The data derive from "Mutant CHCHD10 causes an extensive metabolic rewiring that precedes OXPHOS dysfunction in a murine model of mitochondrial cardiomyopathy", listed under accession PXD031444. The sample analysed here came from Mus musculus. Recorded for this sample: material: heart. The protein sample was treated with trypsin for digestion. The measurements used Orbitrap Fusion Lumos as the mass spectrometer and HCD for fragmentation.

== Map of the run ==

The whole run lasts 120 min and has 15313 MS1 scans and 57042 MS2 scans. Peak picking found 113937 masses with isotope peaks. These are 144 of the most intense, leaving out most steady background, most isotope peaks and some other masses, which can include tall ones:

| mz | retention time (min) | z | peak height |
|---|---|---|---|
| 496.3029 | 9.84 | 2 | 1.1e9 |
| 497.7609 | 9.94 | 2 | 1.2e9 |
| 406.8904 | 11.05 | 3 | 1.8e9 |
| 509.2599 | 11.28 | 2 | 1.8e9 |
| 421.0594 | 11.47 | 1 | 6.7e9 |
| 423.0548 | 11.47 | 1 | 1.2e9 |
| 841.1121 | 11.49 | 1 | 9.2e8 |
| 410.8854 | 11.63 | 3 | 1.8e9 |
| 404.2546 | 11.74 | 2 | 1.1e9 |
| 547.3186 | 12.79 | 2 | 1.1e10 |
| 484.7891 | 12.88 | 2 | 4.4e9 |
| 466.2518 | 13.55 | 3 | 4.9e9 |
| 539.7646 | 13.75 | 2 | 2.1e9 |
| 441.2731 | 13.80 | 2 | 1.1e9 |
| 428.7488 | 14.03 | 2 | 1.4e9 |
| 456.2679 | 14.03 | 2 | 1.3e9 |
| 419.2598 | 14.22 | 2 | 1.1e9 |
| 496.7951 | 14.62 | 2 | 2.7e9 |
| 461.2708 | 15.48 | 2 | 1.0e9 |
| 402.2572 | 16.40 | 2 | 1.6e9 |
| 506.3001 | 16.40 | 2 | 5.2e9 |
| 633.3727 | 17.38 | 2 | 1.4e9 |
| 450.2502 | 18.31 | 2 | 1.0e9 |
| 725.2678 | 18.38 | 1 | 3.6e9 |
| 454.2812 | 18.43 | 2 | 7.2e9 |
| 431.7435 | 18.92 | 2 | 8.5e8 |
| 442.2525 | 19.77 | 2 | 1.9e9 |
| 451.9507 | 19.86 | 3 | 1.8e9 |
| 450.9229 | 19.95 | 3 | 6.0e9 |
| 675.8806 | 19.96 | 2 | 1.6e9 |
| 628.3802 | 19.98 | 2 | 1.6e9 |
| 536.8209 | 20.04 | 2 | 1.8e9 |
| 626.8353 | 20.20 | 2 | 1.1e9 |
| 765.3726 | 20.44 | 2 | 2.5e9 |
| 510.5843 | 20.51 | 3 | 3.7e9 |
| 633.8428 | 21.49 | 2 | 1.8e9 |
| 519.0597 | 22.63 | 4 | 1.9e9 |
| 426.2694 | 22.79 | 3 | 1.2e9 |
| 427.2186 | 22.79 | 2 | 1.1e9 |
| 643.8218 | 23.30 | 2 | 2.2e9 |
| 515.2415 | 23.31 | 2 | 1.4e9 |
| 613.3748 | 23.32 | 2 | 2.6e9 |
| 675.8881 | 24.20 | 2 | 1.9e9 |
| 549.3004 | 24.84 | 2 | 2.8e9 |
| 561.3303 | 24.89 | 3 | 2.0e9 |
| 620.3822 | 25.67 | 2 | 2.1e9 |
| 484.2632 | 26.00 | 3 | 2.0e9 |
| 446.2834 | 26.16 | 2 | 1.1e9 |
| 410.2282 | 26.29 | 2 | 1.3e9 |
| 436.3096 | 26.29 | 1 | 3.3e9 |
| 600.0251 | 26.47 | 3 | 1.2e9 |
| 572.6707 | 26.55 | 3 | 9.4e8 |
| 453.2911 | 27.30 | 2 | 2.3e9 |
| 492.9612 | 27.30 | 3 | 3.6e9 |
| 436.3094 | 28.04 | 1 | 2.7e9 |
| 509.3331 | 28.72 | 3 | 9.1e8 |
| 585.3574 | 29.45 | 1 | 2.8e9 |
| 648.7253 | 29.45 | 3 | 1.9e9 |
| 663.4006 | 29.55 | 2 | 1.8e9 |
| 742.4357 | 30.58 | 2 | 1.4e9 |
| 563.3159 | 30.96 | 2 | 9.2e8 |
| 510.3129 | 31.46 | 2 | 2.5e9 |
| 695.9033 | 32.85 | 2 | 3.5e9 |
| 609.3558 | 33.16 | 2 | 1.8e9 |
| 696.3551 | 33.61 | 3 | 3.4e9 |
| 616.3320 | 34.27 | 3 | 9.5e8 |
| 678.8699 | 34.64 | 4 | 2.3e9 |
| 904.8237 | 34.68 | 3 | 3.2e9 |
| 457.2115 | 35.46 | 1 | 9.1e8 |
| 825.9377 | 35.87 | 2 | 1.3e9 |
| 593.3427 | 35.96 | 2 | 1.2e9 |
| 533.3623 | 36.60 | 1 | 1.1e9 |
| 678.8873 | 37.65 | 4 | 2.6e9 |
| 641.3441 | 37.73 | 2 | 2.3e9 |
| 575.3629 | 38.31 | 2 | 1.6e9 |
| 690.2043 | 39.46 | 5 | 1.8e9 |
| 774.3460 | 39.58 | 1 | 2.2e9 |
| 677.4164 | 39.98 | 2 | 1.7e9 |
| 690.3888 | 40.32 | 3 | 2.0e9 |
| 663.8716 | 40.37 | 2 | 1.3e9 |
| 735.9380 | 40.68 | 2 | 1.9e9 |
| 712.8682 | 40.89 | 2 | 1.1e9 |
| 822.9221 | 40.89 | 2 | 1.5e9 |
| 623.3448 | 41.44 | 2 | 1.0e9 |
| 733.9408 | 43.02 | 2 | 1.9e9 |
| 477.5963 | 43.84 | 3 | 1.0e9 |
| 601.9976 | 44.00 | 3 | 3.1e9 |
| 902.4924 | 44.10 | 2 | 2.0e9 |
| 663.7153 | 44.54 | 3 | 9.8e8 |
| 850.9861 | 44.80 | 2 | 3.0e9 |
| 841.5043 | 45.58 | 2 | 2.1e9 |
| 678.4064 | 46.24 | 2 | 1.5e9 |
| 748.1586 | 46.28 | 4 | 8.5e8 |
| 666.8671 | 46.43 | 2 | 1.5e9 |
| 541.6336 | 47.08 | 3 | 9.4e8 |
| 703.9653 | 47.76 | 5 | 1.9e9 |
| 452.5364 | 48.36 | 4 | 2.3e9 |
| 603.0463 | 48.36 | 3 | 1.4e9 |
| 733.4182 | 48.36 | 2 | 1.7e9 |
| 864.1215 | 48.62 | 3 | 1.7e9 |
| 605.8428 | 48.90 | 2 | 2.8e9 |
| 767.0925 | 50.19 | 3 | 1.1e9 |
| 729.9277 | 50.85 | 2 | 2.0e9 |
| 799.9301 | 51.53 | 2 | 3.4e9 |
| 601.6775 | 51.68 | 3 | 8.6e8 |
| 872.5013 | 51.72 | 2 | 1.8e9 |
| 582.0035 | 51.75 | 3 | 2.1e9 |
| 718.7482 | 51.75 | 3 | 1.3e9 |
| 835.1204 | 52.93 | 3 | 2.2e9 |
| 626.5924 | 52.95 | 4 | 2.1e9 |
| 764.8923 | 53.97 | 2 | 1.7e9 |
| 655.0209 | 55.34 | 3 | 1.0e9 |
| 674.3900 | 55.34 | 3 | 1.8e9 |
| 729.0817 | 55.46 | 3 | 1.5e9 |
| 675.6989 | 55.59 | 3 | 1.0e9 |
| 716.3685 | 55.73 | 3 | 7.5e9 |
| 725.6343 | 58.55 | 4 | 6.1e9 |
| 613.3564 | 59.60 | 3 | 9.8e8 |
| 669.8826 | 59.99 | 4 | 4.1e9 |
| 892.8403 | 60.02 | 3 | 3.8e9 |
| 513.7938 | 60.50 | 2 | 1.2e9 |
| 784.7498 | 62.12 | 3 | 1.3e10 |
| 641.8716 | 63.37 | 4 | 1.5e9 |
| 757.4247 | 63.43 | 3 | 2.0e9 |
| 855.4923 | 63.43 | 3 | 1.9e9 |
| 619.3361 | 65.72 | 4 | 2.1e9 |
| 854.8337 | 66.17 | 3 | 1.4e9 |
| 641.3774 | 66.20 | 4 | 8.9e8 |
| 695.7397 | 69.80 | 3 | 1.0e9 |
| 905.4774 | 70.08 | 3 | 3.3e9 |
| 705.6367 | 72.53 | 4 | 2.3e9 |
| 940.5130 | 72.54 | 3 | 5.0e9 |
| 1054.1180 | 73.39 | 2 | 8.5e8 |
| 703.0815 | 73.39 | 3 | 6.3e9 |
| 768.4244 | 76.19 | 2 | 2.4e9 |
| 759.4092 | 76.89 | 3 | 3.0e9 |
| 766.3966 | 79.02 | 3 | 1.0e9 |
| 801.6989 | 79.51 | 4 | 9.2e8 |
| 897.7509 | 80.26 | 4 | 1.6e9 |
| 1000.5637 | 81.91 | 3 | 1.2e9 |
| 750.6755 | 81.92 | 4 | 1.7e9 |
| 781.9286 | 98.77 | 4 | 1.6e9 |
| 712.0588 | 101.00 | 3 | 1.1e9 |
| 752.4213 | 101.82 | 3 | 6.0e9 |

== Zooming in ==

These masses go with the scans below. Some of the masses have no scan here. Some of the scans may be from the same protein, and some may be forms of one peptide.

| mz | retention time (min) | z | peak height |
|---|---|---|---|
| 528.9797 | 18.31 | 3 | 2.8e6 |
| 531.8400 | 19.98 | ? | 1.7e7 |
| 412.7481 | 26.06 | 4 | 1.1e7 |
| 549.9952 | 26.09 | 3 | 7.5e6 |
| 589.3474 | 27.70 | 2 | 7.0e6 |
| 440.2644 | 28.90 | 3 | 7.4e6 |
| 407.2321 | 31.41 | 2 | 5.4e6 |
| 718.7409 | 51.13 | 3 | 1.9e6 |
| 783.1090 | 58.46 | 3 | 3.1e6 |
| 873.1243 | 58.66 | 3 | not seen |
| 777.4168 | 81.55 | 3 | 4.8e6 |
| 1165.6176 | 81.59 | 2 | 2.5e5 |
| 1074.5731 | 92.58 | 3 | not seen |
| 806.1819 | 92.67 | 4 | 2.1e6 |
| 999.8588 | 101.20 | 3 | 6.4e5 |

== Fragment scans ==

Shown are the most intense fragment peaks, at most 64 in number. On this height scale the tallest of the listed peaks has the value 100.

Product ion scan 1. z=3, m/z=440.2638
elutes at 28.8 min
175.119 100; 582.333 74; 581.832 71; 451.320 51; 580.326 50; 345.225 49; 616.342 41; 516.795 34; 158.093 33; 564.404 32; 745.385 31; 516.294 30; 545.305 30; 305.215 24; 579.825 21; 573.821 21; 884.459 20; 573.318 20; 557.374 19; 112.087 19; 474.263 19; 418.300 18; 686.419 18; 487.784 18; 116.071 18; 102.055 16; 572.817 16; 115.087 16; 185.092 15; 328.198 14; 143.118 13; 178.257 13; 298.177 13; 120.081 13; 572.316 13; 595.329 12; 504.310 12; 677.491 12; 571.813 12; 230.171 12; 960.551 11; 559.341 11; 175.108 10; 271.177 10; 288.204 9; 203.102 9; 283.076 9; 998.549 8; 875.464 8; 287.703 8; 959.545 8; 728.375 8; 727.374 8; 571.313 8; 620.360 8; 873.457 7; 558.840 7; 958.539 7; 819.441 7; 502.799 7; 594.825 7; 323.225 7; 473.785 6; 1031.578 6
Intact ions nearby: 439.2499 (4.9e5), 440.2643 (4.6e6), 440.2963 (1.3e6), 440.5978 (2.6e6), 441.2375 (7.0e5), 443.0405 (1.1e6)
Fragment ions: 102.055 [imm(E)], 112.087 [imm(R-NH3)], 158.093 [y1-NH3], 175.119 [y1], 271.177 [y2-NH3], 287.703 [b2++], 288.204 [y2], 305.215 [cleaved tag], 328.198 [y3-NH3], 345.225 [y3], 418.300 [b1], 474.263 [y4], 487.784 [b6++], 516.294 [b7++], 516.795 [b7++ isotope], 545.305 [y5], 557.374 [b2-NH3], 616.342 [y6], 686.419 [b3-NH3], 727.374 [y7-H2O], 745.385 [y7], 884.459 [y8-NH3], 1031.578 [b7]
Proposed peptide: (+304.21)-LREAAEGLR (0.99)
From: Talin-1 (Tln1, P26039) (or a close relative)

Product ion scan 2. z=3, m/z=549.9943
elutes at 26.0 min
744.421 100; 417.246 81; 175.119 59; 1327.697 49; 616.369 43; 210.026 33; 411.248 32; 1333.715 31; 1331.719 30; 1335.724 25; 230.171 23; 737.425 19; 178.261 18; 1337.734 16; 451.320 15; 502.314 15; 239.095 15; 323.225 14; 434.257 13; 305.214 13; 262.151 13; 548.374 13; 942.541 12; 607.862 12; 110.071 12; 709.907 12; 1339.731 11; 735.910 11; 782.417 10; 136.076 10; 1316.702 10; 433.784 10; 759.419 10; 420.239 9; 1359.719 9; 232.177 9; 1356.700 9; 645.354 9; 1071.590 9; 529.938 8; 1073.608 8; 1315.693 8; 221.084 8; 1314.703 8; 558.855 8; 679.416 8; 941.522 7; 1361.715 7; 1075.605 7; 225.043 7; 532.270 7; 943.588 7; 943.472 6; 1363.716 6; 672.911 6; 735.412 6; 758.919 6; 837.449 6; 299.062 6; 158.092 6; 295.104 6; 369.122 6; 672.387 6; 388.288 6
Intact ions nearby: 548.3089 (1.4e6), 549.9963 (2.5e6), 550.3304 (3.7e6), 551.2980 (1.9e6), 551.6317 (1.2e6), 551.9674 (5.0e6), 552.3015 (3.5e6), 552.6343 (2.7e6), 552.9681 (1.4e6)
Fragment ions: 110.071 [imm(H)], 158.092 [y1-NH3], 175.119 [y1], 305.214 [cleaved tag], 417.246 [y3], 433.784 [b2++], 434.257 [b1], 502.314 [b3++], 532.270 [y4], 558.855 [b4++], 607.862 [y7++], 616.369 [b5++], 645.354 [y5], 672.911 [b6++], 737.425 [b7++], 782.417 [y6]
Proposed peptide: (+304.21)-EK(+304.21)HLDLER (0.99)
From: Adenosine kinase (Adk, P55264)

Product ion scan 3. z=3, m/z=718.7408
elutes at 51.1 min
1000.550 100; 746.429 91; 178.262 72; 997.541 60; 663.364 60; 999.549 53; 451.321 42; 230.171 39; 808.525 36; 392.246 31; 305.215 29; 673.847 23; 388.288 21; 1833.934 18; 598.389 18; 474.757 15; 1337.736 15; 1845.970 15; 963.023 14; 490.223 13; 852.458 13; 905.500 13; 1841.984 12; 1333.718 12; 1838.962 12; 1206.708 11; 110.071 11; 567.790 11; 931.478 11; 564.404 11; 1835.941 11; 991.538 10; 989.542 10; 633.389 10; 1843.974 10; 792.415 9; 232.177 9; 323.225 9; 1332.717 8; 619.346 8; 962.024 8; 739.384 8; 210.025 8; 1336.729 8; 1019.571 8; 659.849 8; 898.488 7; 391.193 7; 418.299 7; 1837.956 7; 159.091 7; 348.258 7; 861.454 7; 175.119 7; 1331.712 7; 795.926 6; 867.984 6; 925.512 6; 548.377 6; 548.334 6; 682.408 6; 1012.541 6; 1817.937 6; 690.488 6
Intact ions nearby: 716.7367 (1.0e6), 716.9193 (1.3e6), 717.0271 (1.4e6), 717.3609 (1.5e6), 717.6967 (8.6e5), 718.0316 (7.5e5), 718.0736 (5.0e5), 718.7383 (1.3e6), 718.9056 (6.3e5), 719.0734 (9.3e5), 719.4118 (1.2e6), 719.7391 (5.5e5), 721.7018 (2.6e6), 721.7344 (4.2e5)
Fragment ions: 305.215 [cleaved tag], 392.246 [b1], 451.321 [y1], 474.757 [b6++], 548.334 [b3], 598.389 [y2], 663.364 [b4], 673.847 [b10++], 746.429 [y10++], 808.525 [y4], 852.458 [b13++], 931.478 [b6-NH3], 1206.708 [y8]
Proposed peptide: (+304.21)-SVGDERPATEPLFK(+304.21) (0.99)
From: Spectrin beta chain (Sptb, Q3UGX2)

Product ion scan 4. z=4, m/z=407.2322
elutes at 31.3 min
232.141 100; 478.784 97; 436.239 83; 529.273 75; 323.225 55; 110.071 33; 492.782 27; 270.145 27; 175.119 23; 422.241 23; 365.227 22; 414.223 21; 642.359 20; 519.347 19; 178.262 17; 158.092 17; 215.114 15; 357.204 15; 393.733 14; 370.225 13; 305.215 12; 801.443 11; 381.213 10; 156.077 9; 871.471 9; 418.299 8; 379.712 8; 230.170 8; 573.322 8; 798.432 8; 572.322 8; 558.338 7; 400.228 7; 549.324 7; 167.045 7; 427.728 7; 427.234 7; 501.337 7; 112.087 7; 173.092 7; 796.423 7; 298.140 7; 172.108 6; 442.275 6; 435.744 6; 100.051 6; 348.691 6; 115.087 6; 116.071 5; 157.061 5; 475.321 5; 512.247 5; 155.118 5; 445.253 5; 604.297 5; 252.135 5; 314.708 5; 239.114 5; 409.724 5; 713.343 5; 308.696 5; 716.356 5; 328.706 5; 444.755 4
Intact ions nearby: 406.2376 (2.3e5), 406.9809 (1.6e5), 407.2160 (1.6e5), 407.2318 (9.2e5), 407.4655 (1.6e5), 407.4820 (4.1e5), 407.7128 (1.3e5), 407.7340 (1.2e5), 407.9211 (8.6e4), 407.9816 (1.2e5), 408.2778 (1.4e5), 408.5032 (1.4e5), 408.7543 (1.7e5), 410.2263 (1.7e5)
Fragment ions: no assignments
Proposed peptide: none found

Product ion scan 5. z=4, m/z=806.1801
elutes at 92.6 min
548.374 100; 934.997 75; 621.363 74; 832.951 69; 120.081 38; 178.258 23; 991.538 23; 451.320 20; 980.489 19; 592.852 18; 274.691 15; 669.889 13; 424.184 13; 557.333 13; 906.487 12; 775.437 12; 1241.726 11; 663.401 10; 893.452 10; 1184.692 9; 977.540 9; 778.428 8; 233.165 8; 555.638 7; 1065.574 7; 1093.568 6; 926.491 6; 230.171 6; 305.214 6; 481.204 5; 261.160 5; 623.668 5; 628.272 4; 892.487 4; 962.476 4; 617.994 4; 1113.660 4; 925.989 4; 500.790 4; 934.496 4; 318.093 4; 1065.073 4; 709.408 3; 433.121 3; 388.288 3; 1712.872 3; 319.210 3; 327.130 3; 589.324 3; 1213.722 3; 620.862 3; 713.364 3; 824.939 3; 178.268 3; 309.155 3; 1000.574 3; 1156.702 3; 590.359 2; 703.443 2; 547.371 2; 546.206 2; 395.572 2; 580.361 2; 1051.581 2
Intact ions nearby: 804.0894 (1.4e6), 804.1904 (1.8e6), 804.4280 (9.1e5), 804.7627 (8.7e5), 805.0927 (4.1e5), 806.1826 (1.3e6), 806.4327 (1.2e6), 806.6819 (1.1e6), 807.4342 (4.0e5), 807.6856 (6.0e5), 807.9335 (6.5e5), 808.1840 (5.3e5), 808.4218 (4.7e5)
Fragment ions: 120.081 [imm(F)], 233.165 [int. LF-CO], 261.160 [int. LF], 274.691 [y2++], 305.214 [cleaved tag], 309.155 [int. PPN], 318.093 [int. SDD], 327.130 [int. PND], 424.184 [int. PPND], 433.121 [int. SDDD], 451.320 [y1], 500.790 [b6++], 548.374 [y2], 557.333 [b7++], 590.359 [b2], 592.852 [b8++], 621.363 [b9++], 628.272 [int. PPNDFG], 663.401 [y3], 669.889 [b10++], 703.443 [b3], 709.408 [b11-H2O++], 775.437 [b12++], 778.428 [y4], 832.951 [b13++], 893.452 [y5], 906.487 [b14++], 925.989 [b15-H2O++], 926.491 [b15-NH3++], 934.997 [b15++], 962.476 [y6-H2O], 980.489 [y6], 991.538 [b16++], 1000.574 [b6], 1065.073 [b17++], 1065.574 [b17++ isotope], 1093.568 [y7], 1113.660 [b7], 1156.702 [a8], 1184.692 [b8], 1213.722 [a9], 1241.726 [b9]
Proposed peptide: (+304.21)-ERIPEALAGPPNDFGLFLSDDDPK(+304.21) (0.99)
From: Talin-1 (Tln1, P26039)

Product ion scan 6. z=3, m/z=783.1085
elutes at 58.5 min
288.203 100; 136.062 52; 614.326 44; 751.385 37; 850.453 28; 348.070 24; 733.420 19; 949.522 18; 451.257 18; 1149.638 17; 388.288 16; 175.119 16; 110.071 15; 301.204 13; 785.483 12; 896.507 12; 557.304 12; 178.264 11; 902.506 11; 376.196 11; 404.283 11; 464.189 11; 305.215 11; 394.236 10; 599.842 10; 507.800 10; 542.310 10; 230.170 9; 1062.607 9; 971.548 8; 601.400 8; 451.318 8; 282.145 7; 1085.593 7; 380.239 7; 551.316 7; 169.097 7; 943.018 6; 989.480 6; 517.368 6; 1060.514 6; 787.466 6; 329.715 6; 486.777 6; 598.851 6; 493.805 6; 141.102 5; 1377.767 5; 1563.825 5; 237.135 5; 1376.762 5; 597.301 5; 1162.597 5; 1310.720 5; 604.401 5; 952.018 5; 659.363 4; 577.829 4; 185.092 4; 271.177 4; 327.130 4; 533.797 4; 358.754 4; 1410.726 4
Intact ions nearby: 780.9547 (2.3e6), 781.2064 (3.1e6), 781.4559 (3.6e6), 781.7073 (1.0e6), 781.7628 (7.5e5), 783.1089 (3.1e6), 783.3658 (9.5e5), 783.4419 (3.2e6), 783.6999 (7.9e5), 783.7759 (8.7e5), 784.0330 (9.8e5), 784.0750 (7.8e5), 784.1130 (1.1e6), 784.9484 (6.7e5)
Fragment ions: 110.071 [imm(H)], 141.102 [int. AP-CO], 169.097 [int. AP], 175.119 [y1], 185.092 [b2], 237.135 [int. VH], 271.177 [y2-NH3], 282.145 [b3], 288.203 [y2], 305.215 [cleaved tag], 327.130 [int. GPGD], 376.196 [y7++], 557.304 [y5], 597.301 [y6-NH3], 599.842 [b9++], 601.400 [int. PAK(+304.21)], 614.326 [y6], 733.420 [int. K(+304.21)GEN], 751.385 [y7], 785.483 [b5], 787.466 [int. PAK(+304.21)GE], 850.453 [y8], 949.522 [y9], 971.548 [b7], 1062.607 [y10], 1085.593 [b8], 1149.638 [y11], 1376.762 [y13], 1377.767 [y13 isotope]
Proposed peptide: (+42.01)-AAPAK(+304.21)GENLSLVVHGPGDIR (0.99)
From: Sorbitol dehydrogenase (Sord, Q64442)

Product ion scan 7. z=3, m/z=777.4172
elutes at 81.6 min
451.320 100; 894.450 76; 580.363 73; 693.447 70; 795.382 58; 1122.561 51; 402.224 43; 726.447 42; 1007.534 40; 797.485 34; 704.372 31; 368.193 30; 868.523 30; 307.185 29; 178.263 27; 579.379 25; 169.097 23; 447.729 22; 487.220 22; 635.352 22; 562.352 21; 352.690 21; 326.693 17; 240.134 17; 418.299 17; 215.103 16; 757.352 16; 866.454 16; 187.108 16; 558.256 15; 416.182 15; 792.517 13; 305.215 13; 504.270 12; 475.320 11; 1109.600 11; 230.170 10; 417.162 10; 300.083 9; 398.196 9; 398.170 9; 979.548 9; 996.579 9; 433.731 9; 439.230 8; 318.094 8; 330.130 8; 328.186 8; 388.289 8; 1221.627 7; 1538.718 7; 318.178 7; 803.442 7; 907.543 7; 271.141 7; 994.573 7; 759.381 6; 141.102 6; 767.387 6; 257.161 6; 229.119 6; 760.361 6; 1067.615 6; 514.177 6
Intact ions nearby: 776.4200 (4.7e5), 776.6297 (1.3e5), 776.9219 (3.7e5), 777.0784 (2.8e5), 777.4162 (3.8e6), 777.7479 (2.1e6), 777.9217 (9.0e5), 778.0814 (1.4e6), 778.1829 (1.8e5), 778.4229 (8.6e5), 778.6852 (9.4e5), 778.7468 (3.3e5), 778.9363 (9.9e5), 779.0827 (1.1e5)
Fragment ions: 187.108 [int. DV-CO], 215.103 [int. DV], 229.119 [int. ID], 300.083 [int. DSD-H2O], 305.215 [cleaved tag], 318.094 [int. DSD], 328.186 [int. VID], 330.130 [int. DVD], 417.162 [int. DVDS], 418.299 [b1], 451.320 [y1], 475.320 [b2], 562.352 [y2-H2O], 580.363 [y2], 635.352 [b3], 693.447 [y3], 767.387 [a4], 792.517 [y4], 795.382 [b4], 866.454 [a5], 894.450 [b5], 907.543 [y5], 994.573 [y6], 1007.534 [b6], 1109.600 [y7], 1122.561 [b7], 1221.627 [b8], 1538.718 [b11]
Proposed peptide: (+304.21)-LGC(+57.02)C(+57.02)VIDVDSDVLEK(+304.21) (0.99)
From: Threonine synthase-like 1 (Thnsl1, Q8BH55)

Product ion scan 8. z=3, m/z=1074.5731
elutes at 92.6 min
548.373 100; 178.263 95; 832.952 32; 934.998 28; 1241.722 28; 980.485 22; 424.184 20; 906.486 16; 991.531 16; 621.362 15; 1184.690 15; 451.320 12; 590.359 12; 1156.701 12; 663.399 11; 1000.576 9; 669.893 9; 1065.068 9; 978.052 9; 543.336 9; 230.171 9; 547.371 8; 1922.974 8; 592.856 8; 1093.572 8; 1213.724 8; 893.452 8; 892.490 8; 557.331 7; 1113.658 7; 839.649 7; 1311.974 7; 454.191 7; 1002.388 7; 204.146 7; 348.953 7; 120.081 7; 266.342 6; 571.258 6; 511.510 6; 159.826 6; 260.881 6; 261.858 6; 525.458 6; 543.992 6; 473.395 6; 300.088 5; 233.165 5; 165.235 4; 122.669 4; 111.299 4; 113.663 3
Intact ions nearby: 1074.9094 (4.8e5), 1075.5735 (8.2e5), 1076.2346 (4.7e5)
The same neutral mass as scan 5, at another charge and at about the same time. Shared peaks include scan 5's b16++, b17++, y1, y2, y3, y5, y6 and y7.
Fragment ions: 120.081 [imm(F)], 424.184 [int. PPND], 451.320 [y1], 548.373 [y2], 557.331 [b7++], 590.359 [b2], 592.856 [b8++], 621.362 [b9++], 663.399 [y3], 669.893 [b10++], 832.952 [b13++], 893.452 [y5], 906.486 [b14++], 934.998 [b15++], 980.485 [y6], 991.531 [b16++], 1000.576 [b6], 1065.068 [b17++], 1093.572 [y7], 1113.658 [b7], 1156.701 [a8], 1184.690 [b8], 1213.724 [a9], 1241.722 [b9]
Proposed peptide: (+304.21)-ERIPEALAGPPNDFGLFLSDDDPK(+304.21) (0.99)
From: Talin-1 (Tln1, P26039)

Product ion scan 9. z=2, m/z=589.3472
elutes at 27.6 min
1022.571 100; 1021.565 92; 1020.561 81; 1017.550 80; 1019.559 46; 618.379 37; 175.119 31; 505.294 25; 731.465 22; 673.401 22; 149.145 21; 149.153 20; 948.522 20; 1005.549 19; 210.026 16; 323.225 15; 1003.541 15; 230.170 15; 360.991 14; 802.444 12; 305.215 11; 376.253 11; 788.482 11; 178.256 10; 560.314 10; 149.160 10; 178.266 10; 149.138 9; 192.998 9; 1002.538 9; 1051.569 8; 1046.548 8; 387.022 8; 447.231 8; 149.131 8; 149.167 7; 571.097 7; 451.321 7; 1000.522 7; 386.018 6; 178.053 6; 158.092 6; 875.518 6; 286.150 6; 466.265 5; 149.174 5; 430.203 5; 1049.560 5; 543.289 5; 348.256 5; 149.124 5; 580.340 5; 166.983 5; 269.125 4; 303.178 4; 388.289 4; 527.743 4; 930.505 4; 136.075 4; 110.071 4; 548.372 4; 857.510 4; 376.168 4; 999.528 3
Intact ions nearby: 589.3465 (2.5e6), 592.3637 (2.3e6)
Fragment ions: 158.092 [y1-NH3], 175.119 [y1], 286.150 [y2-NH3], 303.178 [y2], 305.215 [cleaved tag], 348.256 [a1], 376.253 [b1], 430.203 [y4-NH3], 447.231 [y4], 505.294 [b2], 543.289 [y5-NH3], 560.314 [y5], 580.340 [parent-H2O++], 618.379 [b3], 673.401 [y6], 731.465 [b4], 788.482 [b5], 802.444 [y7], 857.510 [b6-H2O], 875.518 [b6]
Proposed peptide: (+304.21)-AEIIGSQR (0.99)
From: Threonine synthase-like 1 (Thnsl1, Q8BH55)

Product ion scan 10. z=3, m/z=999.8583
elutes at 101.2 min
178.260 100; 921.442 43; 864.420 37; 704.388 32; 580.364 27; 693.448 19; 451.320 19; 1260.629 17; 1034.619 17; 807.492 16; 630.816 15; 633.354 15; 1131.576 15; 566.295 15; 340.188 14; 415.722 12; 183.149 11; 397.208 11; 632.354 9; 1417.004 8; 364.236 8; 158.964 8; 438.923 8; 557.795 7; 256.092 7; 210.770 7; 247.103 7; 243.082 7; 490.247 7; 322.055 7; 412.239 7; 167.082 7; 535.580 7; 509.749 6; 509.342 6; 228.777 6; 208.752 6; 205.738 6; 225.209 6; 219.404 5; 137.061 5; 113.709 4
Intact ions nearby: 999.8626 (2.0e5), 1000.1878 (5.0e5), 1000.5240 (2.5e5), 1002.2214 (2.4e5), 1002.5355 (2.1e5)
Fragment ions: 340.188 [int. PLE], 397.208 [int. GPLE], 451.320 [y1], 580.364 [y2], 633.354 [b3], 693.448 [y3], 704.388 [b4], 807.492 [y4], 864.420 [b5], 921.442 [b6], 1034.619 [y6], 1131.576 [b8], 1260.629 [b9]
Proposed peptide: (+304.21)-AQEAC(+57.02)GPLEMDSALSVVQNLEK(+304.21) (0.99)
From: Talin-1 (Tln1, P26039)

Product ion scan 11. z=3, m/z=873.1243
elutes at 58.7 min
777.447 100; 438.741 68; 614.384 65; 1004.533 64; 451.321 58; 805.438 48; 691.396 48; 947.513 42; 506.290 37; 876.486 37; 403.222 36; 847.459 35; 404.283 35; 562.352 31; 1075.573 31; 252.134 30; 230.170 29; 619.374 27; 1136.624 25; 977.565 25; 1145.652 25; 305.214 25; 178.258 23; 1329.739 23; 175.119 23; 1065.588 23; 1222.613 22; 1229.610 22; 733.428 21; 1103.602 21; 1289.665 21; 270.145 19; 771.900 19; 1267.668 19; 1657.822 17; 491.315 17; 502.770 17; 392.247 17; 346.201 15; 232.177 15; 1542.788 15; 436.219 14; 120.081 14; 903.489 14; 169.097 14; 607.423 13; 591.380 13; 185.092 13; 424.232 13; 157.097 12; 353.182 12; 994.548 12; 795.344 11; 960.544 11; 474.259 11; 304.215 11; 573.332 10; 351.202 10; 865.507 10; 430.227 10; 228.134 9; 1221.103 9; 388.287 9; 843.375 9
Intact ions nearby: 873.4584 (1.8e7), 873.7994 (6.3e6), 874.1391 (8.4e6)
Fragment ions: 120.081 [imm(F)], 175.119 [y1], 304.215 [y2++], 305.214 [cleaved tag], 392.247 [b1], 506.290 [b2], 591.380 [a3], 607.423 [y2], 619.374 [b3], 771.900 [y10++], 847.459 [b5], 865.507 [y4], 960.544 [b6], 994.548 [y5], 1065.588 [y6], 1075.573 [b7], 1136.624 [y7], 1267.668 [y8], 1542.788 [y10], 1657.822 [y11]
Proposed peptide: (+304.21)-SNLNNIDFQMAAEEEK(+304.21)R (0.99)
From: Adenylosuccinate lyase (Adsl, P54822)
Apparently also in the isolation window: (+304.21)-VSAENAAGVGEPSPATVYYK(+304.21), charge 3, m/z 873.47; its peaks: 451.321 [y1], 491.315 [b2], 562.352 [b3], 614.384 [y2], 691.396 [b4], 777.447 [y3], 805.438 [b5], 947.513 [b7], 977.565 [y5], 1004.533 [b8], 1103.602 [b9], 1145.652 [y7], 1289.665 [b11], 1329.739 [y9]

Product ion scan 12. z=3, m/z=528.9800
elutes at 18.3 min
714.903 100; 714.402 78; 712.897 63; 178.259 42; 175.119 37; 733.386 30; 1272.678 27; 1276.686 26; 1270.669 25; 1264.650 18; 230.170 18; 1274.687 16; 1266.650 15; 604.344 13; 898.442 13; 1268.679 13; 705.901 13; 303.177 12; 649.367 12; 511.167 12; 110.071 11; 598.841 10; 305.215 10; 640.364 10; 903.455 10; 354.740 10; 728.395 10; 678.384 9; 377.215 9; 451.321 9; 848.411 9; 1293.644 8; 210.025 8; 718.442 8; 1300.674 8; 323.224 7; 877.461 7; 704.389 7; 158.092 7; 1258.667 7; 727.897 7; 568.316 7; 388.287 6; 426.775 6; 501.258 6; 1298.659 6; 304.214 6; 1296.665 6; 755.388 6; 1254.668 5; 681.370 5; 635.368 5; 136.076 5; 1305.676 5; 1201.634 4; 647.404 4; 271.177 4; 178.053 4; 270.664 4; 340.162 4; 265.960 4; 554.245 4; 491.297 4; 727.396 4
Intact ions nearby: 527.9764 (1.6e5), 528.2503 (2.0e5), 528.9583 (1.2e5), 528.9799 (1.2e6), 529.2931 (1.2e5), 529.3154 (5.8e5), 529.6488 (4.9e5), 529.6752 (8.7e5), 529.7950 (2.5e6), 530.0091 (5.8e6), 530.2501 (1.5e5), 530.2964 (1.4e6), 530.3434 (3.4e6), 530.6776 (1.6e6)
Fragment ions: 158.092 [y1-NH3], 175.119 [y1], 271.177 [y2-NH3], 305.215 [cleaved tag], 426.775 [b2++], 491.297 [b3++], 598.841 [b6++], 604.344 [y6], 640.364 [b7-H2O++], 649.367 [b7++], 733.386 [y7], 848.411 [y8]
Proposed peptide: (+304.21)-K(+304.21)DEGTGTLR (0.99)
From: Talin-1 (Tln1, P26039)

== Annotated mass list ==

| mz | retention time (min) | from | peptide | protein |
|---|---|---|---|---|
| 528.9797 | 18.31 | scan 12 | (+304.21)-K(+304.21)DEGTGTLR | Tln1 |
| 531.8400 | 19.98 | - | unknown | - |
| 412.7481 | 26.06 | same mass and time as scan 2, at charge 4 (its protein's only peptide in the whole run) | (+304.21)-EK(+304.21)HLDLER | Adk (rests on one peptide) |
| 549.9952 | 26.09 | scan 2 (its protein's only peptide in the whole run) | (+304.21)-EK(+304.21)HLDLER | Adk (rests on one peptide) |
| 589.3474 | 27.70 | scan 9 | (+304.21)-AEIIGSQR | Thnsl1 |
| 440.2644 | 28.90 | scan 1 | (+304.21)-LREAAEGLR | Tln1 (or a close relative) |
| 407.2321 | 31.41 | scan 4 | unknown | - |
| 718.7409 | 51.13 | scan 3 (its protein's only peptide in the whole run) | (+304.21)-SVGDERPATEPLFK(+304.21) | Sptb (rests on one peptide) |
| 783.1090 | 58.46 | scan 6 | (+42.01)-AAPAK(+304.21)GENLSLVVHGPGDIR | Sord |
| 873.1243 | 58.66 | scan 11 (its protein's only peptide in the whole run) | (+304.21)-SNLNNIDFQMAAEEEK(+304.21)R | Adsl (rests on one peptide) |
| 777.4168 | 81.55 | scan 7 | (+304.21)-LGC(+57.02)C(+57.02)VIDVDSDVLEK(+304.21) | Thnsl1 |
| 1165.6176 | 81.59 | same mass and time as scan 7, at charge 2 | (+304.21)-LGC(+57.02)C(+57.02)VIDVDSDVLEK(+304.21) | Thnsl1 |
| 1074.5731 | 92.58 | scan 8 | (+304.21)-ERIPEALAGPPNDFGLFLSDDDPK(+304.21) | Tln1 |
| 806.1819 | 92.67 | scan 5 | (+304.21)-ERIPEALAGPPNDFGLFLSDDDPK(+304.21) | Tln1 |
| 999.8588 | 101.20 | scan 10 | (+304.21)-AQEAC(+57.02)GPLEMDSALSVVQNLEK(+304.21) | Tln1 |

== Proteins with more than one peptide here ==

- Scans 1, 5, 8, 10 and 12: 4 peptides of Talin-1 (Tln1, P26039). These scans cover residues 34-57, 138-146, 890-898 and 1041-1062 of its 2541 residues. 1 of the peptides could also come from a close relative.
- Scans 7 and 9: 2 peptides of Threonine synthase-like 1 (Thnsl1, Q8BH55). These scans cover residues 79-93 and 418-425 of its 747 residues.